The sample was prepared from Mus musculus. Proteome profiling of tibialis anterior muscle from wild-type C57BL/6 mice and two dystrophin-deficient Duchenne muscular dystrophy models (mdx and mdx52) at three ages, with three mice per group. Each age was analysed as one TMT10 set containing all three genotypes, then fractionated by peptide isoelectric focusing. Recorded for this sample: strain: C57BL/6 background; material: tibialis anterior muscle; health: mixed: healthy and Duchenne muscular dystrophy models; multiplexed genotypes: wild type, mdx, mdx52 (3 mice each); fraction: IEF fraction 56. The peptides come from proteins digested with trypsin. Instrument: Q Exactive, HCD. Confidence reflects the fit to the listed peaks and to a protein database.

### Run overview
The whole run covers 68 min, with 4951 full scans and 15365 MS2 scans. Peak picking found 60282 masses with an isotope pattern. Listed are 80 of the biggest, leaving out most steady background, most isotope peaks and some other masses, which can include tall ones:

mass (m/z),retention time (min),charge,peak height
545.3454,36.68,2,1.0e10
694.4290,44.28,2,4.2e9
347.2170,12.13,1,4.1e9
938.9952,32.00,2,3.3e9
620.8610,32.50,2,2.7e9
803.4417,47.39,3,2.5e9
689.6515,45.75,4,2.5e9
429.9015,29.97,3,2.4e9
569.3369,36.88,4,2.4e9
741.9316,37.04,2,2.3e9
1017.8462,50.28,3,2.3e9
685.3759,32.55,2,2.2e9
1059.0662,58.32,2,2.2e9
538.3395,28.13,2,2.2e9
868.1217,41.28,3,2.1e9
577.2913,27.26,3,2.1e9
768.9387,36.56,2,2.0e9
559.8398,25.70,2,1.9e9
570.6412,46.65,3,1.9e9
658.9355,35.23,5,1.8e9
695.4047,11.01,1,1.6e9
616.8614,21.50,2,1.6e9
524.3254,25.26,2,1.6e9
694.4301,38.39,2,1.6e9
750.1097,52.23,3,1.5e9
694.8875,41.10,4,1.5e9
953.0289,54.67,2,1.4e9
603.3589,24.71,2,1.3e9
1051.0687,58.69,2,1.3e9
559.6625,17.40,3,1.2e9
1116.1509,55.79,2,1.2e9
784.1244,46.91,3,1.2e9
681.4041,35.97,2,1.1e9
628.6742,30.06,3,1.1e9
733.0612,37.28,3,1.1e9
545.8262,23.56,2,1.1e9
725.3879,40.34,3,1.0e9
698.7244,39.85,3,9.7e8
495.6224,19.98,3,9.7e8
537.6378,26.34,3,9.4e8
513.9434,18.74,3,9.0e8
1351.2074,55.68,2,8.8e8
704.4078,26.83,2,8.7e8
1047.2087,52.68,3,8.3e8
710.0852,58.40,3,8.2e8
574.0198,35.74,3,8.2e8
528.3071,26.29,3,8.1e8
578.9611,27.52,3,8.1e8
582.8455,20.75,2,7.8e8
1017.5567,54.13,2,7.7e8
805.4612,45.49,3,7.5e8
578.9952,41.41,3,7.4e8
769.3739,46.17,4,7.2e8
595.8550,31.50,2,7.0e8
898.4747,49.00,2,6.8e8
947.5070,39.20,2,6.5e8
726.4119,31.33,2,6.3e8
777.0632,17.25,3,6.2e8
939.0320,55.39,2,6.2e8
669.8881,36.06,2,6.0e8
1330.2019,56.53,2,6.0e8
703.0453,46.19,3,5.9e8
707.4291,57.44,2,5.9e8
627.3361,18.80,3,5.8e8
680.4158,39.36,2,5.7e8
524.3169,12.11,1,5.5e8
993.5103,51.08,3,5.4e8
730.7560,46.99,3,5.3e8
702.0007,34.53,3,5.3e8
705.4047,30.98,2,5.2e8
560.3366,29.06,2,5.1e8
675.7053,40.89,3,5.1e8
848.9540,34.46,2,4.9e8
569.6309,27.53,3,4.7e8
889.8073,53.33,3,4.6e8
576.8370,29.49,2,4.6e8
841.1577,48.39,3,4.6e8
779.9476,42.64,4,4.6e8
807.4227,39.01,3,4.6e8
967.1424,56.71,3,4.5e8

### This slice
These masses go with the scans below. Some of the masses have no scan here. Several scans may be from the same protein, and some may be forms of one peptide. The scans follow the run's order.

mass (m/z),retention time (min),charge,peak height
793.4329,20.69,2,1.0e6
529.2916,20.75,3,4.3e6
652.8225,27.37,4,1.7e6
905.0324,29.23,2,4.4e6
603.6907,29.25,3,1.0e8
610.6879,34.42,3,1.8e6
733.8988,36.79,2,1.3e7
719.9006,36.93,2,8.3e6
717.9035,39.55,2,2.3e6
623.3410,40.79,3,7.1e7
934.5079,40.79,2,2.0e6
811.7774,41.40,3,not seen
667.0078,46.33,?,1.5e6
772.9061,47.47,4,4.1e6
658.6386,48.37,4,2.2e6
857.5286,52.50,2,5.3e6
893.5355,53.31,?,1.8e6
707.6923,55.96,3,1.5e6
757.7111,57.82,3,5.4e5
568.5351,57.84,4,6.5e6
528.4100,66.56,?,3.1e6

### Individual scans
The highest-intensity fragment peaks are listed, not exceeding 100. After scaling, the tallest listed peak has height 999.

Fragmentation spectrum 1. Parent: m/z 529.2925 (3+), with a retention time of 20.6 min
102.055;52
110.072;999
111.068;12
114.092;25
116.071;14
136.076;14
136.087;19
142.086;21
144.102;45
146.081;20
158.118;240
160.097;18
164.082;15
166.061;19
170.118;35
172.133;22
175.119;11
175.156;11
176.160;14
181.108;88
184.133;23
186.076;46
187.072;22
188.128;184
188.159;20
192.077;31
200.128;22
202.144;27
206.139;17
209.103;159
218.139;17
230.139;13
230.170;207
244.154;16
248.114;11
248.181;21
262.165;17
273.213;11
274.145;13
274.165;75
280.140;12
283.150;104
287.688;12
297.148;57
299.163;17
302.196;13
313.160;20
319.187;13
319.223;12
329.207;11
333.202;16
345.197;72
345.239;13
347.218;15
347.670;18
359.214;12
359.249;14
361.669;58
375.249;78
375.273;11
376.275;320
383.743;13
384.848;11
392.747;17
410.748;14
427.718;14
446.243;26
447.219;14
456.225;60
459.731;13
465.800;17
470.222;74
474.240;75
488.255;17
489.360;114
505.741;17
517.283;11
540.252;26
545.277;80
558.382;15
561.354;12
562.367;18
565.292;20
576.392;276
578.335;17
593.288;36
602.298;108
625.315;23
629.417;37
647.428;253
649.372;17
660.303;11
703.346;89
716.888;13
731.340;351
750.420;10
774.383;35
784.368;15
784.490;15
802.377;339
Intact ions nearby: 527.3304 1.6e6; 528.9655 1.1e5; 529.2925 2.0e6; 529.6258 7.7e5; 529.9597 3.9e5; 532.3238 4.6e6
Proposed peptide: [+229.1629]-N[+0.9840]EAGEAHASIK[+229.1629]
Confidence: 99%
Protein: Myosin-binding protein C, slow-type (Mybpc1, Q6P6L5)
Explained peaks: 110.072 (imm(H)), 731.340 (b5+), 802.377 (b6+), 376.275 (y1+), 576.392 (y3+), 647.428 (y4+), 230.170 (tag ion), 209.103 (internal AH), 489.360 (y2+), 602.298 (b4+), 703.346 (a5+), 181.108 (internal AH-CO), 545.277 (b3+), 474.240 (b2+), 470.222 (b7++), 345.197 (b1+), 456.225 (b2-H2O+), 102.055 (imm(E)), 629.417 (y4-H2O+), 774.383 (a6+), 446.243 (a2+), 540.252 (b9-H2O++), 187.072 (internal GE), 392.747 (y5++), 505.741 (b8++), 558.382 (y3-H2O+), 784.368 (b6-H2O+), 784.490 (y5+), 359.249 (y1-NH3+), 383.743 (y5-H2O++), 280.140 (internal AHA), 517.283 (a3+)

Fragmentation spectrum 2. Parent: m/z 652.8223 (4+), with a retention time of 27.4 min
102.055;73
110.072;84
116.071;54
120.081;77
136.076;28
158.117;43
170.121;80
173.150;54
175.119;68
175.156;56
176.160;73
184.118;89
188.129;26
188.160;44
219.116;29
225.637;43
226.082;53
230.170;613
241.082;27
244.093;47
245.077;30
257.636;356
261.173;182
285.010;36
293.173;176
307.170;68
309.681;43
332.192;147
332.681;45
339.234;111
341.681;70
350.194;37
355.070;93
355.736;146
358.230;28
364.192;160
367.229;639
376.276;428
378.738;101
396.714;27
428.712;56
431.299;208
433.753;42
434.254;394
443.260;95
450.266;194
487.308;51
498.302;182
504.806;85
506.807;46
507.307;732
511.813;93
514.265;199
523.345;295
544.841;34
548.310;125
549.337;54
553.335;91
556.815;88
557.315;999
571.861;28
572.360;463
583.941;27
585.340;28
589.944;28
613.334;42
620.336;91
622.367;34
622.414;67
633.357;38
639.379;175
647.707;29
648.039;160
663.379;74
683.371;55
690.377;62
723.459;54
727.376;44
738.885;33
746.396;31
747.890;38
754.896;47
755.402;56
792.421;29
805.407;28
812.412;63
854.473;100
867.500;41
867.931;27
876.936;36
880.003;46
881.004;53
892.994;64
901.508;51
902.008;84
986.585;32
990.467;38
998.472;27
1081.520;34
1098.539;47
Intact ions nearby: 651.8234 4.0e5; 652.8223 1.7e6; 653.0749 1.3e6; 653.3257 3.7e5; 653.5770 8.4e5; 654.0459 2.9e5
Proposed peptide: [+229.1629]-HM[+15.9949]VNEEDENQDRE[+14.0157]TVFK[+229.1629]
Confidence: 50%
Close rivals: [+229.1629]-HM[+15.9949]VNEEDENQD[+14.0157]RETVFK[+229.1629] (confidence 15%); [+229.1629]-HM[+15.9949]VNEEDE[+14.0157]NQDRETVFK[+229.1629] (confidence 10%); [+229.1629]-HM[+15.9949]VNEEDENQDR[+14.0157]ETVFK[+229.1629] (confidence 5%); other (confidence 20%)
These differ only in where the modification sits.
Protein: Nexilin (Nexn, Q7TPW1), if the peptide is right
Explained peaks, assuming the first: 367.229 (b1+), 230.170 (tag ion), 376.276 (y1+), 257.636 (b2++), 523.345 (y2+), 514.265 (b2+), 450.266 (b2-CH4SO+), 364.192 (b4++), 339.234 (a1+), 511.813 (y6++), 184.118 (b1++), 110.072 (imm(H)), 120.081 (imm(F)), 663.379 (b4-CH4SO+), 102.055 (imm(E)), 307.170 (b3++), 622.414 (y3+), 812.412 (y11++), 690.377 (y9++), 755.402 (y10++ 13C), 428.712 (b5++), 723.459 (y4+), 549.337 (b3-CH4SO+), 754.896 (y10++), 727.376 (b4+), 613.334 (b3+), 633.357 (y8++), 876.936 (y12++), 792.421 (b5-CH4SO+), 585.340 (a3+), 998.472 (y14++), 867.931 (y12-H2O++)

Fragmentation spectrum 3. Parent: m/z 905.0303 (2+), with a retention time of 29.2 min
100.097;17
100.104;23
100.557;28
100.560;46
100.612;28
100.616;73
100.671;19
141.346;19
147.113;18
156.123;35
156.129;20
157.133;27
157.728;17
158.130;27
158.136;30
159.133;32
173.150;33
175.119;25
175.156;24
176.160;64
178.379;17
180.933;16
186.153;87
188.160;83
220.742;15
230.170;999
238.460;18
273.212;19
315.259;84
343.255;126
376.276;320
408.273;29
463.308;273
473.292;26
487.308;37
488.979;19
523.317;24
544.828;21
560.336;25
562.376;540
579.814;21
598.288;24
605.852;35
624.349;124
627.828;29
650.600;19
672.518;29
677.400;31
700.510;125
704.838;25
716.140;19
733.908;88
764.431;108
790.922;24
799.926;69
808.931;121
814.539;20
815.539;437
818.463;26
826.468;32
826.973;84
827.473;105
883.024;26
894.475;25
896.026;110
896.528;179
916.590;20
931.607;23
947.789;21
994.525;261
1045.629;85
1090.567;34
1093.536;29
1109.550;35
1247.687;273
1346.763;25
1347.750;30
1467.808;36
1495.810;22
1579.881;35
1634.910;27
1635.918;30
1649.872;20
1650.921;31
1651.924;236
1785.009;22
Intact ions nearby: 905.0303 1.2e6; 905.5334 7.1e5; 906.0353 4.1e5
Proposed peptide: [+229.1629]-LK[+229.1629]DTESDVSK[+229.1629]
Confidence: 99%
Protein: Kinectin (Ktn1, Q61595)
Explained peaks: 230.170 (tag ion), 562.376 (y3+), 815.539 (b3+), 376.276 (y1+), 1247.687 (b7+), 463.308 (y2+), 994.525 (y7+), 896.528 (prec-NH3++), 343.255 (b1+), 700.510 (b2+), 624.349 (b7++), 896.026 (prec-H2O++), 764.431 (y5+), 733.908 (y9++), 1045.629 (b5+), 315.259 (a1+), 1109.550 (y8+), 677.400 (y4+), 672.518 (a2+), 473.292 (internal K[+229.1629]D), 1346.763 (b8+), 523.317 (b5++), 916.590 (b4+)

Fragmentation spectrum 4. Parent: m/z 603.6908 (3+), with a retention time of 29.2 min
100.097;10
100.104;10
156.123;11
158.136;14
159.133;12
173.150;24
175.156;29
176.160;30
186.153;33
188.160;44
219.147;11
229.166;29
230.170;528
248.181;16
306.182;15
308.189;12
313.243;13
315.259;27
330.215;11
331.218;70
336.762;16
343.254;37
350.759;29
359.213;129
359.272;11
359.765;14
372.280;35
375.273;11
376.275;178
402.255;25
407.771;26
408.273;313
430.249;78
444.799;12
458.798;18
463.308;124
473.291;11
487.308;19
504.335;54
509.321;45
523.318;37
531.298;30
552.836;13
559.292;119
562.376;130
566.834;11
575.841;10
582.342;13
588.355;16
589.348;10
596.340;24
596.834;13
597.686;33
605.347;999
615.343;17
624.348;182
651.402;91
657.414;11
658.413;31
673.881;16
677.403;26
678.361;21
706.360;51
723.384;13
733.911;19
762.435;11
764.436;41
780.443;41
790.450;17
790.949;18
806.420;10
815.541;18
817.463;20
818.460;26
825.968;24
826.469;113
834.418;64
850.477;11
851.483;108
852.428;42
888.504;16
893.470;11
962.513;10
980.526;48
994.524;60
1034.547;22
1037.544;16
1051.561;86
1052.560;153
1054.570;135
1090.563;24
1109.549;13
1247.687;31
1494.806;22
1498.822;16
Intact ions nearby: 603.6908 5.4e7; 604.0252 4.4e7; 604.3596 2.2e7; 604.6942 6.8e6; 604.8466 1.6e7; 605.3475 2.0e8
Same neutral mass as scan 3, at another charge and at about the same time. Shared peaks include that scan's y1+, y2+, y3+, y4+, y5+, y7+, y8+ and y9++.
Proposed peptide: [+229.1629]-LK[+229.1629]DTESDVSK[+229.1629]
Confidence: 99%
Protein: Kinectin (Ktn1, Q61595)
Explained peaks: 230.170 (tag ion), 408.273 (b3++), 624.348 (b7++), 376.275 (y1+), 562.376 (y3+), 463.308 (y2+), 994.524 (y7+), 764.436 (y5+), 343.254 (b1+), 523.318 (b5++), 597.686 (prec-H2O+++), 1247.687 (b7+), 350.759 (b2++), 315.259 (a1+), 677.403 (y4+), 733.911 (y9++), 458.798 (b4++), 815.541 (b3+), 615.343 (b7-H2O++), 673.881 (b8++), 1109.549 (y8+), 566.834 (b6++), 893.470 (y6+)

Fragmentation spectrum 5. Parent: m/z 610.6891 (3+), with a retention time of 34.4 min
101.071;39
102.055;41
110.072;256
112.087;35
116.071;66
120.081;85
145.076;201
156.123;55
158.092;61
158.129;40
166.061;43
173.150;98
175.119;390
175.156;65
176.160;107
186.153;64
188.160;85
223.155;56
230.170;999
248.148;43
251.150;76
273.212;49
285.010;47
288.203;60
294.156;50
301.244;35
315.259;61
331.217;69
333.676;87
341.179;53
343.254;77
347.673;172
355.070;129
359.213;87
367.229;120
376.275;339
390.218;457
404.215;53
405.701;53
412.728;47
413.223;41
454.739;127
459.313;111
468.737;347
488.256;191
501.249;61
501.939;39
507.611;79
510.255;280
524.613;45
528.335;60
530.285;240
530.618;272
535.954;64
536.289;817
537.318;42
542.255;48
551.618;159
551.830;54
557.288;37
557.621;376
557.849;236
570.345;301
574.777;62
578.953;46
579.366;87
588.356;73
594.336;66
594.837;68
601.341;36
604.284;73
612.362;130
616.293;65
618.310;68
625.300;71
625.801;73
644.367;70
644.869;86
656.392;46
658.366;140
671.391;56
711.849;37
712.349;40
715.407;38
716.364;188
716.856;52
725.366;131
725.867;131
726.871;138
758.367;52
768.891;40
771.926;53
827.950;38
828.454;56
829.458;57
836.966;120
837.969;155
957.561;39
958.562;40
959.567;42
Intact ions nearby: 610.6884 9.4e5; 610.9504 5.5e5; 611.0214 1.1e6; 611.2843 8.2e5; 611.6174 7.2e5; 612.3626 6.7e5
Proposed peptide: [+229.1629]-EEIDK[+229.1629]NQINIR
Confidence: 90%
Protein: Myosin-binding protein C, slow-type (Mybpc1, Q6P6L5)
Explained peaks: 230.170 (tag ion), 175.119 (y1+), 557.849 (y7++), 488.256 (b2+), 716.364 (b4+), 658.366 (b7++), 359.213 (b1+), 331.217 (a1+), 594.837 (b6++ 13C), 594.336 (b6++), 158.092 (y1-NH3+), 288.203 (y2+), 771.926 (b9++), 537.318 (b5++), 102.055 (imm(E)), 101.071 (imm(Q)), 601.341 (b3+), 112.087 (imm(R-NH3))

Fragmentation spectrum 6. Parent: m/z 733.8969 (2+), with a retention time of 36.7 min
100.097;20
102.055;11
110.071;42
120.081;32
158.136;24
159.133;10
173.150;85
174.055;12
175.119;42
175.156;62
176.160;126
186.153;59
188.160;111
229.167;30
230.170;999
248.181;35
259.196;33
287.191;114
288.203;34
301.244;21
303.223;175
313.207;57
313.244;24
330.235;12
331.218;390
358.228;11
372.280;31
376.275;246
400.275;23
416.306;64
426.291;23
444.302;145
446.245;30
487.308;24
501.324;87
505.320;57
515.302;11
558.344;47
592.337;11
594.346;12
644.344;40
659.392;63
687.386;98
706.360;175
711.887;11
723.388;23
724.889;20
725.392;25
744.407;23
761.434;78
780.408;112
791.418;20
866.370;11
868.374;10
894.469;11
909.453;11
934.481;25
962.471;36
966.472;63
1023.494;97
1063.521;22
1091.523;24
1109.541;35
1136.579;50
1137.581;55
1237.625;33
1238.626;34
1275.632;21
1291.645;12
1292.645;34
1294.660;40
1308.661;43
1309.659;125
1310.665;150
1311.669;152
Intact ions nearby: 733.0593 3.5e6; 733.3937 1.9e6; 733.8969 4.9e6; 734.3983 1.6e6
Proposed peptide: [+229.1629]-TLGGEGW[+31.9898]EK[+229.1629]
Confidence: 90%
Protein: FAD synthase (Flad1, Q8R123)
Explained peaks: 230.170 (tag ion), 331.218 (b1+), 376.275 (y1+), 706.360 (y3-NH3+), 303.223 (a1+), 444.302 (b2+), 780.408 (y4+), 687.386 (b5+), 1023.494 (y7+), 501.324 (b3+), 416.306 (a2+), 966.472 (y6+), 659.392 (a5+), 505.320 (y2+), 1137.581 (y8+ 13C), 1136.579 (y8+), 558.344 (b4+), 962.471 (b7+), 934.481 (a7+), 725.392 (prec-H2O++ 13C), 487.308 (y2-H2O+), 1091.523 (b8+), 723.388 (y3+), 744.407 (b6+), 426.291 (b2-H2O+), 1063.521 (a8+), 724.889 (prec-H2O++), 102.055 (imm(E)), 909.453 (y5+)

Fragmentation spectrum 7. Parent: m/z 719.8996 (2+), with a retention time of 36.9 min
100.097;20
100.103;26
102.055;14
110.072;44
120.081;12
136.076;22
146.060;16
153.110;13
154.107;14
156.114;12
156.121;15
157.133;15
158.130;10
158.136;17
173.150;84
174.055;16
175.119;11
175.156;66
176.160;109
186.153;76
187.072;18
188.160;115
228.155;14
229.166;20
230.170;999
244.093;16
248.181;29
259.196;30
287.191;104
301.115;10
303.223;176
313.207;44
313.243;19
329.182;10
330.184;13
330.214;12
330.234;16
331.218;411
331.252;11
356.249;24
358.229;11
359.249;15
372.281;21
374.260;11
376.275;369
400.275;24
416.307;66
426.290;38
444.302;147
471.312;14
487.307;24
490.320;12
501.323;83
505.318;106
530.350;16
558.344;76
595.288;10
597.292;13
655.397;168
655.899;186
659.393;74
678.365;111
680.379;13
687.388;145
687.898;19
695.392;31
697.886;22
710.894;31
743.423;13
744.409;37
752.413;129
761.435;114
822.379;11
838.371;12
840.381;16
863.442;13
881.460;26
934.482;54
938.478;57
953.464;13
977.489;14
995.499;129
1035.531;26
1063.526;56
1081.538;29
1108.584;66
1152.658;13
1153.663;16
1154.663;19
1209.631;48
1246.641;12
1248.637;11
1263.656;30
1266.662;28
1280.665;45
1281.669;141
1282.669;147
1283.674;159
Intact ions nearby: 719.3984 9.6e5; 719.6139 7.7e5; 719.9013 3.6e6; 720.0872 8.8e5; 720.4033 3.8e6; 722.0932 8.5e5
Relative to scan 6, this peptide measures about 27.99 Da lighter. Recurring here: that scan's b1+, b2+, b3+, b4+, b5+, b6+, y1+ and y2+. Shifted by that mass: that scan's b7+ to 934.482, b8+ to 1063.526, y3+ to 695.392, y4+ to 752.413, y5+ to 881.460.
Proposed peptide: [+229.1629]-TLGGEGW[+3.9949]EK[+229.1629]
Confidence: 90%
Protein: FAD synthase (Flad1, Q8R123)
Explained peaks: 230.170 (tag ion), 331.218 (b1+), 376.275 (y1+), 303.223 (a1+), 444.302 (b2+), 687.388 (b5+), 995.499 (y7+), 752.413 (y4+), 678.365 (y3-NH3+), 505.318 (y2+), 501.323 (b3+), 558.344 (b4+), 659.393 (a5+), 1108.584 (y8+), 416.307 (a2+), 938.478 (y6+), 1063.526 (b8+), 934.482 (b7+), 426.290 (b2-H2O+), 744.409 (b6+), 710.894 (prec-H2O++), 695.392 (y3+), 881.460 (y5+), 1035.531 (a8+), 487.307 (y2-H2O+), 244.093 (internal GGE), 530.350 (a4+), 359.249 (y1-NH3+), 977.489 (y7-H2O+), 102.055 (imm(E)), 863.442 (y5-H2O+), 301.115 (internal GGEG)

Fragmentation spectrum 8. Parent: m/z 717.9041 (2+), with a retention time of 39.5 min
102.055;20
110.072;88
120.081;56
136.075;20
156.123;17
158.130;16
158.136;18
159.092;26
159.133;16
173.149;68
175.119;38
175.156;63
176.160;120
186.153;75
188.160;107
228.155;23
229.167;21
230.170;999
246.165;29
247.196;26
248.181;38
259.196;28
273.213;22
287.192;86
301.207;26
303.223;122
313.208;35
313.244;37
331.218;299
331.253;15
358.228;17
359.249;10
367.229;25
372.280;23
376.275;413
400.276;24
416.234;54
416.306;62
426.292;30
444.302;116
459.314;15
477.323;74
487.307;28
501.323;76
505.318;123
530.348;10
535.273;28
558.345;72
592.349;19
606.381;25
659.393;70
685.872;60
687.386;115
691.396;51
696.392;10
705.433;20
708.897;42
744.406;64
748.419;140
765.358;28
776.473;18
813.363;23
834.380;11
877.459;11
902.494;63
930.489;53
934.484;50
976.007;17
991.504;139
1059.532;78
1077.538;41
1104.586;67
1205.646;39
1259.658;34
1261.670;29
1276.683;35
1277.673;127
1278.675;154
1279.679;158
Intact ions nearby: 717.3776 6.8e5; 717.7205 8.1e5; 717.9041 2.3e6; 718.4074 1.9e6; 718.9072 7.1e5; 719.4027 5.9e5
Against scan 7, the neutral mass is about 3.99 Da lighter. Recurring here: that scan's b1+, b2+, b3+, b4+, b5+, b6+, y1+ and y2+. Shifted by that mass: that scan's b7+ to 930.489, b8+ to 1059.532, y3+ to 691.396, y4+ to 748.419, y5+ to 877.459.
Proposed peptide: [+229.1629]-TLGGEGWEK[+229.1629]
Confidence: 99%
Protein: FAD synthase (Flad1, Q8R123)
Explained peaks: 230.170 (tag ion), 376.275 (y1+), 331.218 (b1+), 748.419 (y4+), 991.504 (y7+), 505.318 (y2+), 303.223 (a1+), 444.302 (b2+), 687.386 (b5+), 1059.532 (b8+), 501.323 (b3+), 558.345 (b4+), 659.393 (a5+), 1104.586 (y8+), 744.406 (b6+), 902.494 (a7+), 416.306 (a2+), 930.489 (b7+), 691.396 (y3+), 934.484 (y6+), 708.897 (prec-H2O++), 426.292 (b2-H2O+), 487.307 (y2-H2O+), 159.092 (imm(W)), 102.055 (imm(E)), 877.459 (y5+), 530.348 (a4+), 359.249 (y1-NH3+)

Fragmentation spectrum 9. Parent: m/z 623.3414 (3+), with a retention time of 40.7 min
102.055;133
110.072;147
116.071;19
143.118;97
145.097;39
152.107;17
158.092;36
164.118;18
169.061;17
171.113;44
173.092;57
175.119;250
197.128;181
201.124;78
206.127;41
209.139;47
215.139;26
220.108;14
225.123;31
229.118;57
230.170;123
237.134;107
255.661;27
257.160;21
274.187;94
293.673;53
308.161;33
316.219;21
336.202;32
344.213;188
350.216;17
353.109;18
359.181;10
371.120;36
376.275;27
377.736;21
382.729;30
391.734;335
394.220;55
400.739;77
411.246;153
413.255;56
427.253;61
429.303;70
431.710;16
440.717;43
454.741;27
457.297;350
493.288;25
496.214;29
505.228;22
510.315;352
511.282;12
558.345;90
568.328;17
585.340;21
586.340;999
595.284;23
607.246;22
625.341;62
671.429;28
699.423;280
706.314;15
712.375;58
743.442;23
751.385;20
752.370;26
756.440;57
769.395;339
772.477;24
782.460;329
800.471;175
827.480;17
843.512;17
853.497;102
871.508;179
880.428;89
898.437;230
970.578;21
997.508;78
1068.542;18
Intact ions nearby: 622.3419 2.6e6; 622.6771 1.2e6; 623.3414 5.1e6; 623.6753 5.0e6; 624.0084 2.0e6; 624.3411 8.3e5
Proposed peptide: [+229.1629]-NLELTAVEGSDVHVR
Confidence: 99%
Protein: Enoyl-[acyl-carrier-protein] reductase, mitochondrial (Mecr, Q9DCS3)
Explained peaks: 586.340 (b3+), 510.315 (y4+), 457.297 (b2+), 769.395 (y7+), 782.460 (b5-H2O+), 699.423 (b4+), 175.119 (y1+), 898.437 (y8+), 344.213 (b1+), 197.128 (internal LT-H2O), 871.508 (b6+), 800.471 (b5+), 411.246 (y3+), 110.072 (imm(H)), 102.055 (imm(E)), 230.170 (tag ion), 237.134 (internal VH), 853.497 (b6-H2O+), 143.118 (internal AV-CO), 274.187 (y2+), 558.345 (a3+), 880.428 (y8-H2O+), 201.124 (internal VE-CO), 997.508 (y9+), 429.303 (a2+), 625.341 (y5+), 712.375 (y6+), 229.118 (internal VE), 173.092 (internal TA), 394.220 (y3-NH3+), 209.139 (internal VH-CO), 171.113 (internal AV), 440.717 (y8-H2O++), 206.127 (y3++), 145.097 (internal TA-CO), 158.092 (y1-NH3+), 336.202 (internal VHV), 671.429 (a4+), 255.661 (y4++), 752.370 (y7-NH3+), 215.139 (internal LT), 493.288 (y4-NH3+), 772.477 (a5+), 257.160 (y2-NH3+), 316.219 (a1+), 970.578 (b7+), 751.385 (y7-H2O+), 1068.542 (y10+), 843.512 (a6+), 568.328 (b3-H2O+)

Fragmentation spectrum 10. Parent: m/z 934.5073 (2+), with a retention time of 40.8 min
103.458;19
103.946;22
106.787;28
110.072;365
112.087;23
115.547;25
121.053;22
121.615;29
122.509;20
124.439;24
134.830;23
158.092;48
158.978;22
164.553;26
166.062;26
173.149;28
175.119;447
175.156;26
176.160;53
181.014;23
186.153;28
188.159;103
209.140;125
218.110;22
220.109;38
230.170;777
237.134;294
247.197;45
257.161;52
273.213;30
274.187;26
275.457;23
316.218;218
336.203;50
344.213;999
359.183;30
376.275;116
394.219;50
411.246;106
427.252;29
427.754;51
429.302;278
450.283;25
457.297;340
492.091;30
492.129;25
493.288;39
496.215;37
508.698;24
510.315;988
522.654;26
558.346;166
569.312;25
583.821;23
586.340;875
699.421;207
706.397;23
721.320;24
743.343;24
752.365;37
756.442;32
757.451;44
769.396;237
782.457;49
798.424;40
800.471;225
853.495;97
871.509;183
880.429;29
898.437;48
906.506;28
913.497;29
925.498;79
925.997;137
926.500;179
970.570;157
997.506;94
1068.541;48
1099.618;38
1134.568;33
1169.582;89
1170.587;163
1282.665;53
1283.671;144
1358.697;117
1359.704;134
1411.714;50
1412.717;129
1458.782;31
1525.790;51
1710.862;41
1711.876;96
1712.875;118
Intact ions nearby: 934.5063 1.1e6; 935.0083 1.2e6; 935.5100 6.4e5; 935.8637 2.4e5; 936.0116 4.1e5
The same neutral mass as scan 9, in a different charge state and at about the same time. The peaks in common include that scan's y1+, y2+, y3+, y4+, y7+, y8+, y9+ and y10+.
Proposed peptide: [+229.1629]-NLELTAVEGSDVHVR
Confidence: 99%
Protein: Enoyl-[acyl-carrier-protein] reductase, mitochondrial (Mecr, Q9DCS3)
Explained peaks: 344.213 (b1+), 510.315 (y4+), 586.340 (b3+), 230.170 (tag ion), 175.119 (y1+), 110.072 (imm(H)), 457.297 (b2+), 237.134 (internal VH), 429.302 (a2+), 769.396 (y7+), 800.471 (b5+), 316.218 (a1+), 699.421 (b4+), 871.509 (b6+), 926.500 (prec-NH3++ 13C), 558.346 (a3+), 970.570 (b7+), 925.997 (prec-NH3++), 1359.704 (b11+ 13C), 209.140 (internal VH-CO), 1358.697 (b11+), 411.246 (y3+), 853.495 (b6-H2O+), 997.506 (y9+), 1169.582 (y11+), 925.498 (prec-H2O++), 1282.665 (y12+), 257.161 (y2-NH3+), 1411.714 (y13+), 336.203 (internal VHV), 394.219 (y3-NH3+), 782.457 (b5-H2O+), 158.092 (y1-NH3+), 1068.541 (y10+), 898.437 (y8+), 493.288 (y4-NH3+), 1099.618 (b8+), 752.365 (y7-NH3+), 880.429 (y8-H2O+), 274.187 (y2+), 569.312 (b3-NH3+), 112.087 (imm(R-NH3))

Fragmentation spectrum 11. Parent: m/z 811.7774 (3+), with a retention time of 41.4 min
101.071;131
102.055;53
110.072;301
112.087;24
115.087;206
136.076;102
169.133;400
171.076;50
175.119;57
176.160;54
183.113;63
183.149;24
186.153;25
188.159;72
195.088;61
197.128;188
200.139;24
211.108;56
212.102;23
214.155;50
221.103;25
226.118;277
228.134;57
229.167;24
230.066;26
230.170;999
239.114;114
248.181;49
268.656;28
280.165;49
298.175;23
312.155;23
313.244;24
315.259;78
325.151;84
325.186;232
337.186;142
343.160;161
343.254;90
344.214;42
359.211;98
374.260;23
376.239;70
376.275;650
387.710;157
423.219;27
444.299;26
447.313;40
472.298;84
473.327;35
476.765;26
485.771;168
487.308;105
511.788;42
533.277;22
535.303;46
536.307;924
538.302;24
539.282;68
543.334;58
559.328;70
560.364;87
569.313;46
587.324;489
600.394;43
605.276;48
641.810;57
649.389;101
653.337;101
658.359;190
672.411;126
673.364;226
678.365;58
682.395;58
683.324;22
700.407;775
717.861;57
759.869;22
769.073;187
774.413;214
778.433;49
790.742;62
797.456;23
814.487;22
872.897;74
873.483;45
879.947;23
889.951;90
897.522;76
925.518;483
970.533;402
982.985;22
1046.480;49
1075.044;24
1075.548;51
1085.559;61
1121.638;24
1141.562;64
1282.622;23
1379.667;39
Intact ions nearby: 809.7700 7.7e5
Proposed peptide: [+229.1629]-EK[+100.0160]LPQPVQVDPVTHC[+57.0215]K[+229.1629]
Confidence: 90%
Protein: Integrin beta-1 (Itgb1, P09055)
Explained peaks: 230.170 (tag ion), 536.307 (y2+), 700.407 (b3+), 376.275 (y1+), 587.324 (b2+), 925.518 (b5+), 970.533 (y6+), 169.133 (internal PV-CO), 110.072 (imm(H)), 226.118 (internal PQ), 325.186 (internal QPV), 673.364 (y3+), 774.413 (y4+), 197.128 (internal PV), 485.771 (y6++), 343.160 (internal QVD), 387.710 (y4++), 337.186 (y3++), 101.071 (imm(Q)), 672.411 (a3+), 239.114 (internal TH), 359.211 (b1+), 897.522 (a5+), 559.328 (a2+), 539.282 (internal PVQVD), 1085.559 (y7+), 682.395 (b3-H2O+), 228.134 (internal VQ), 102.055 (imm(E)), 280.165 (internal PVT-H2O), 569.313 (b2-H2O+), 873.483 (y5+), 511.788 (b6++), 268.656 (y2++), 476.765 (y6-H2O++), 221.103 (internal TH-H2O), 200.139 (internal VQ-CO), 1121.638 (b7+), 797.456 (b4+), 312.155 (internal VDP), 298.175 (internal PVT)

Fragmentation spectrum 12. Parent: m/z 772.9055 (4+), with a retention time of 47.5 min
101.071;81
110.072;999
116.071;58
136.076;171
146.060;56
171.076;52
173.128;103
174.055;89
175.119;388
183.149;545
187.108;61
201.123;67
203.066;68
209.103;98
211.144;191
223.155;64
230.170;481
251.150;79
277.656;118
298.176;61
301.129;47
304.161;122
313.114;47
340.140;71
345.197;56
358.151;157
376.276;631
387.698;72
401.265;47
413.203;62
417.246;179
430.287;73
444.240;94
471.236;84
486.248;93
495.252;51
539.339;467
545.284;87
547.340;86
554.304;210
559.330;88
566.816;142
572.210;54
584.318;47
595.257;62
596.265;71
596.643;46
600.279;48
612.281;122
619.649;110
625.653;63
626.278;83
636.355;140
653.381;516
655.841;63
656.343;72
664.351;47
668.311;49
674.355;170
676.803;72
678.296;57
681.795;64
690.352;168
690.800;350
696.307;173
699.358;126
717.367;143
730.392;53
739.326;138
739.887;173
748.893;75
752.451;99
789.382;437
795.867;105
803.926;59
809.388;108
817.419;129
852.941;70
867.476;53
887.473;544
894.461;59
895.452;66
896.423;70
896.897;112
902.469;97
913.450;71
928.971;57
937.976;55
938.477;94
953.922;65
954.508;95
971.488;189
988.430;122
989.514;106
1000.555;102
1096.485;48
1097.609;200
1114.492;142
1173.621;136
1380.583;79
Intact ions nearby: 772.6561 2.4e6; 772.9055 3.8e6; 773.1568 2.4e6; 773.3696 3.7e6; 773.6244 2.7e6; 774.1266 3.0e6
Proposed peptide: [+229.1629]-SLEDDLSLAHSVHATSLQSDVNYK[+229.1629] with an M+1 precursor
Confidence: 99%
Protein: Nebulin-related-anchoring protein (Nrap, Q80XB4)
Explained peaks: 110.072 (imm(H)), 376.276 (y1+), 653.381 (y3+), 230.170 (tag ion), 539.339 (y2+), 789.382 (b5+), 971.488 (b7-H2O+), 739.887 (b12-H2O++), 136.076 (imm(Y)), 674.355 (b4+), 690.352 (b11-H2O++), 636.355 (y3-NH3+), 1173.621 (b9+), 817.419 (b13++), 699.358 (b11++), 173.128 (internal LS-CO), 752.451 (y4+), 209.103 (internal AH), 902.469 (b6+), 954.508 (y6+), 938.477 (b16-H2O++ 13C), 559.330 (b3+), 545.284 (b13+++), 101.071 (imm(Q)), 748.893 (b12++), 430.287 (b2+), 656.343 (b4-H2O+), 852.941 (b14++), 203.066 (internal SD), 201.123 (internal LS), 655.841 (b10++), 187.108 (internal SV), 894.461 (b15-H2O++), 937.976 (b16-H2O++), 867.476 (y5+)

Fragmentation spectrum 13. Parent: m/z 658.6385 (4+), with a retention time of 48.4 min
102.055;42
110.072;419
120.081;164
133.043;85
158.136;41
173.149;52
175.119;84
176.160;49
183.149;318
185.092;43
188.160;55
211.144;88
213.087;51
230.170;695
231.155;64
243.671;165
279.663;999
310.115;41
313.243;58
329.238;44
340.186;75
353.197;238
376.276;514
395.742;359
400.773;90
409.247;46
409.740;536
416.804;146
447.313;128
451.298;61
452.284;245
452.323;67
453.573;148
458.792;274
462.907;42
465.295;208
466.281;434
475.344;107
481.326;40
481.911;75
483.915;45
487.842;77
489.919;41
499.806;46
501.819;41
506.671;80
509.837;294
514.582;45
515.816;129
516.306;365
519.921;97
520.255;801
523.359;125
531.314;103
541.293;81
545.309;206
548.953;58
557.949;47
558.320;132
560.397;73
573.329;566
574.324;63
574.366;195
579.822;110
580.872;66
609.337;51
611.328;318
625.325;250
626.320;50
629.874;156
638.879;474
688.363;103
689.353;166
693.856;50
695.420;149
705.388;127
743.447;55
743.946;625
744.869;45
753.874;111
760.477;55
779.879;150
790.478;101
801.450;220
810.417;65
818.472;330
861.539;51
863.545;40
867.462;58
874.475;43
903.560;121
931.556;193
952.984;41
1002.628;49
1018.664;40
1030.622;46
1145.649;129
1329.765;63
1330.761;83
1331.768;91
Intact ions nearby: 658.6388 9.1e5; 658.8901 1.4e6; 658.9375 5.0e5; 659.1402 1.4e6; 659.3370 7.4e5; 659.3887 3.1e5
Proposed peptide: [+229.1629]-RGDFLIVDPIEEGEK[+229.1629]VK[+229.1629]
Confidence: 99%
Protein: Probable RNA-binding protein EIF1AD (Eif1ad, Q3THJ3)
Explained peaks: 279.663 (b3++), 230.170 (tag ion), 743.946 (y9++), 573.329 (b8++), 409.740 (b5++), 376.276 (y1+), 638.879 (y7++), 466.281 (b6++), 818.472 (b5+), 183.149 (internal PI-CO), 509.837 (y5++), 353.197 (b4++), 931.556 (b6+), 120.081 (imm(F)), 629.874 (y7-H2O++), 695.420 (y8++), 416.804 (y3++), 558.320 (b3+), 515.816 (b7++), 1145.649 (b8+), 705.388 (b4+), 903.560 (a6+), 475.344 (y2+), 688.363 (b4-NH3+), 790.478 (a5+), 211.144 (internal PI), 541.293 (b3-NH3+), 340.186 (internal PIE), 213.087 (internal DP), 1002.628 (a7+), 1030.622 (b7+), 185.092 (internal DP-CO), 102.055 (imm(E)), 481.326 (y4++), 1018.664 (y5+)

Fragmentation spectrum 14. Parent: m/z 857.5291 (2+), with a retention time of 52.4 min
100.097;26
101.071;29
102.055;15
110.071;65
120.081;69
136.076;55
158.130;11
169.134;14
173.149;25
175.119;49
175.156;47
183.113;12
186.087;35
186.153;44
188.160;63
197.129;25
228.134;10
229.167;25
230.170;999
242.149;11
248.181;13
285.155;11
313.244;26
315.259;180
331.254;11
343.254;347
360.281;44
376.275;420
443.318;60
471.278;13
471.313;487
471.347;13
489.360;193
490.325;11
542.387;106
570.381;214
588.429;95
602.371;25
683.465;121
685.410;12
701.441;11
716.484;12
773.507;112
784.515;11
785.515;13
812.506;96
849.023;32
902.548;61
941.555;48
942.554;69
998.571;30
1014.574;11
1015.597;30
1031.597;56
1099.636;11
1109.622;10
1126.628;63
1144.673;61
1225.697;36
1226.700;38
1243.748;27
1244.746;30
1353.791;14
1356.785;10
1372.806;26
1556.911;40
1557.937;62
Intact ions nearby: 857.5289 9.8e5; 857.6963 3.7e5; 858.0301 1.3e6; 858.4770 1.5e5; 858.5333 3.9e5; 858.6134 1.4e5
Proposed peptide: [+229.1629]-LQVLEEGQVLK[+229.1629]
Confidence: 99%
Protein: Hemicentin-2 (Hmcn2, A2AJ76)
Explained peaks: 230.170 (tag ion), 471.313 (b2+), 376.275 (y1+), 343.254 (b1+), 570.381 (b3+), 489.360 (y2+), 315.259 (a1+), 683.465 (b4+), 773.507 (y5+), 542.387 (a3+), 812.506 (b5+), 588.429 (y3+), 1126.628 (b8+), 1144.673 (y8+), 902.548 (y6+), 443.318 (a2+), 1031.597 (y7+), 941.555 (b6+), 1226.700 (b9+ 13C), 1225.697 (b9+), 186.087 (internal GQ), 849.023 (prec-NH3++), 1244.746 (y9+ 13C), 998.571 (b7+), 101.071 (imm(Q)), 1243.748 (y9+), 102.055 (imm(E)), 1353.791 (y10-H2O+), 471.347 (y2-H2O+), 716.484 (y4+), 1014.574 (y7-NH3+), 285.155 (internal GQV), 784.515 (a5+), 228.134 (internal QV)

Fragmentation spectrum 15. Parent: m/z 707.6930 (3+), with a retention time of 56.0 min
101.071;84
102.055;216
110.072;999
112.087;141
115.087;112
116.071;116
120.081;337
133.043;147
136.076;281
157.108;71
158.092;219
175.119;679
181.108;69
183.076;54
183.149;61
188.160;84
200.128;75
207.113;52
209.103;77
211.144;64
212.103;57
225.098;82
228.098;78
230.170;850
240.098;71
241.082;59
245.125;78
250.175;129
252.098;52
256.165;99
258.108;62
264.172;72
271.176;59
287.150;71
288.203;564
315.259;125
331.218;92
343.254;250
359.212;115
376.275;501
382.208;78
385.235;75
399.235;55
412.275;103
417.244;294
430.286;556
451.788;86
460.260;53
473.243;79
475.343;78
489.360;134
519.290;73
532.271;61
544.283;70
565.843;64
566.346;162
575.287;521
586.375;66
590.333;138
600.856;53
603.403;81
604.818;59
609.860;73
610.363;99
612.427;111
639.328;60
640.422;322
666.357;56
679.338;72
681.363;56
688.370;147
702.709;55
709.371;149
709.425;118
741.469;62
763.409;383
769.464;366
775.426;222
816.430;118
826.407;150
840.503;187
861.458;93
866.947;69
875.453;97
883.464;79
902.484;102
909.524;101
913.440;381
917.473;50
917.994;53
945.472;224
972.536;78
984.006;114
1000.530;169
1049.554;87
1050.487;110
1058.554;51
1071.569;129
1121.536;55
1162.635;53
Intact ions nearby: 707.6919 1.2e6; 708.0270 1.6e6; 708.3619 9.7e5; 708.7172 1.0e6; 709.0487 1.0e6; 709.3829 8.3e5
Proposed peptide: [+229.1629]-LSPLEAC[+57.0215]AHSFFDELR
Confidence: 99%
Protein: Glycogen synthase kinase-3 alpha (Gsk3a, Q2NL51)
Explained peaks: 110.072 (imm(H)), 230.170 (tag ion), 175.119 (y1+), 288.203 (y2+), 430.286 (b2+), 913.440 (y7+), 769.464 (b5+), 120.081 (imm(F)), 640.422 (b4+), 417.244 (y3+), 343.254 (b1+), 158.092 (y1-NH3+), 102.055 (imm(E)), 840.503 (b6+), 1000.530 (b7+), 826.407 (y6+), 133.043 (imm(C(cam))), 112.087 (imm(R-NH3)), 1071.569 (b8+), 315.259 (a1+), 612.427 (a4+), 412.275 (b2-H2O+), 225.098 (internal HS), 972.536 (a7+), 209.103 (internal AH), 679.338 (y5+), 157.108 (y1-H2O+), 181.108 (internal AH-CO), 211.144 (internal PL), 741.469 (a5+), 183.149 (internal PL-CO), 532.271 (y4+), 639.328 (b10-H2O++), 604.818 (b9++), 271.176 (y2-NH3+), 399.235 (y3-H2O+), 1121.536 (y9+)

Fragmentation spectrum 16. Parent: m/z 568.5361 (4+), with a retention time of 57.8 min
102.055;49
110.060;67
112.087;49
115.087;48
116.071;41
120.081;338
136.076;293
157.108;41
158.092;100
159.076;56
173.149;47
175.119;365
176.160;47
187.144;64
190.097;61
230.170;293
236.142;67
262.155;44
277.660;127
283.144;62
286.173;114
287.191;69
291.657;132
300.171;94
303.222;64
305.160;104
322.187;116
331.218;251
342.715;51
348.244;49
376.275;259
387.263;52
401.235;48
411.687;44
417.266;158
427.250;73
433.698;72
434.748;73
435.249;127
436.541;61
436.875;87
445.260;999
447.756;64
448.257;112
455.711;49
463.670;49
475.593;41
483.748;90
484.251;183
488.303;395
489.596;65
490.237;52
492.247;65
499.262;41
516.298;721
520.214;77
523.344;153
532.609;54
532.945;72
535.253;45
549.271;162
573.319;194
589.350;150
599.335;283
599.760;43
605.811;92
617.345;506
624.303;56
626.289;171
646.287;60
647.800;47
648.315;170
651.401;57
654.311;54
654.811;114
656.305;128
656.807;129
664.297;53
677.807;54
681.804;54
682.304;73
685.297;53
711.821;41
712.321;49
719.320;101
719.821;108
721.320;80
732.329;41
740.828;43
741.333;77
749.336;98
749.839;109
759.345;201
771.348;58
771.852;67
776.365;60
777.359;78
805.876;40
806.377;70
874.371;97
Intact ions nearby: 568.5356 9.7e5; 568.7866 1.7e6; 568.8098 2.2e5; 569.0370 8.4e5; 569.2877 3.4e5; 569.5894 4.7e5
Proposed peptide: [+229.1629]-TNATITELVIGNEYYFR with a potassium ion in place of a proton (+37.956 Da); the site is not settled
Confidence: 90%
Protein: Myosin-binding protein C, slow-type (Mybpc1, Q6P6L5)
Explained peaks: 445.260 (b2+), 516.298 (b3+), 617.345 (b4+), 488.303 (a3+), 175.119 (y1+), 120.081 (imm(F)), 136.076 (imm(Y)), 230.170 (tag ion), 599.335 (b4-H2O+), 331.218 (b1+), 648.315 (y4+), 417.266 (a2+), 589.350 (a4+), 656.807 (y10++ 13C), 656.305 (y10++), 322.187 (y2+), 286.173 (internal ATI), 305.160 (y2-NH3+), 158.092 (y1-NH3+), 427.250 (b2-H2O+), 771.852 (y12++ 13C), 303.222 (a1+), 771.348 (y12++), 102.055 (imm(E)), 712.321 (y11-NH3++), 112.087 (imm(R-NH3)), 647.800 (y10-NH3++), 157.108 (y1-H2O+), 711.821 (y11-H2O++)

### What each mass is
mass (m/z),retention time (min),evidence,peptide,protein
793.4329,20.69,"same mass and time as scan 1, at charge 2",[+229.1629]-N[+0.9840]EAGEAHASIK[+229.1629],Mybpc1
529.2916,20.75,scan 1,[+229.1629]-N[+0.9840]EAGEAHASIK[+229.1629],Mybpc1
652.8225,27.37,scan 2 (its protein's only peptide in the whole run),[+229.1629]-HM[+15.9949]VNEEDENQDRE[+14.0157]TVFK[+229.1629] (only a guess),"Nexn, if the peptide is right (rests on one peptide)"
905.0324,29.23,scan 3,[+229.1629]-LK[+229.1629]DTESDVSK[+229.1629],Ktn1
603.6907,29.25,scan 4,[+229.1629]-LK[+229.1629]DTESDVSK[+229.1629],Ktn1
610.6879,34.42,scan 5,[+229.1629]-EEIDK[+229.1629]NQINIR,Mybpc1
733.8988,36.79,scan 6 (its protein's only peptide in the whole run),[+229.1629]-TLGGEGW[+31.9898]EK[+229.1629],Flad1 (rests on one peptide)
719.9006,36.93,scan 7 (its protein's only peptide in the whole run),[+229.1629]-TLGGEGW[+3.9949]EK[+229.1629],Flad1 (rests on one peptide)
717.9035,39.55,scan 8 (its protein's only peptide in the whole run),[+229.1629]-TLGGEGWEK[+229.1629],Flad1 (rests on one peptide)
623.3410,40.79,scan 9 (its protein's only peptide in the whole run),[+229.1629]-NLELTAVEGSDVHVR,Mecr (rests on one peptide)
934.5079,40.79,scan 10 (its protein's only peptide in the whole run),[+229.1629]-NLELTAVEGSDVHVR,Mecr (rests on one peptide)
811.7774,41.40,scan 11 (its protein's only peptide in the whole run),[+229.1629]-EK[+100.0160]LPQPVQVDPVTHC[+57.0215]K[+229.1629],Itgb1 (rests on one peptide)
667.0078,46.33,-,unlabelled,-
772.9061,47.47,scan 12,[+229.1629]-SLEDDLSLAHSVHATSLQSDVNYK[+229.1629] with an M+1 precursor,Nrap
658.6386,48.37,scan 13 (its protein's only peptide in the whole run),[+229.1629]-RGDFLIVDPIEEGEK[+229.1629]VK[+229.1629],Eif1ad (rests on one peptide)
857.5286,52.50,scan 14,[+229.1629]-LQVLEEGQVLK[+229.1629],Hmcn2
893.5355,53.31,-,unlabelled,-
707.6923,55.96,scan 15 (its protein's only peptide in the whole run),[+229.1629]-LSPLEAC[+57.0215]AHSFFDELR,Gsk3a (rests on one peptide)
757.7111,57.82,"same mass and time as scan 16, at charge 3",[+229.1629]-TNATITELVIGNEYYFR with a potassium ion in place of a proton (+37.956 Da) (unlocalised),Mybpc1
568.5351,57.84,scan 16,"[+229.1629]-TNATITELVIGNEYYFR, carrying a potassium ion in place of a proton (+37.956 Da) at an undetermined site",Mybpc1
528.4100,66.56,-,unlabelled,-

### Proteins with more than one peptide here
- Scans 1, 5 and 16: 3 peptides of Myosin-binding protein C, slow-type (Mybpc1, Q6P6L5). These scans cover residues 604-614, 861-871 and 971-987 of its 1124 residues.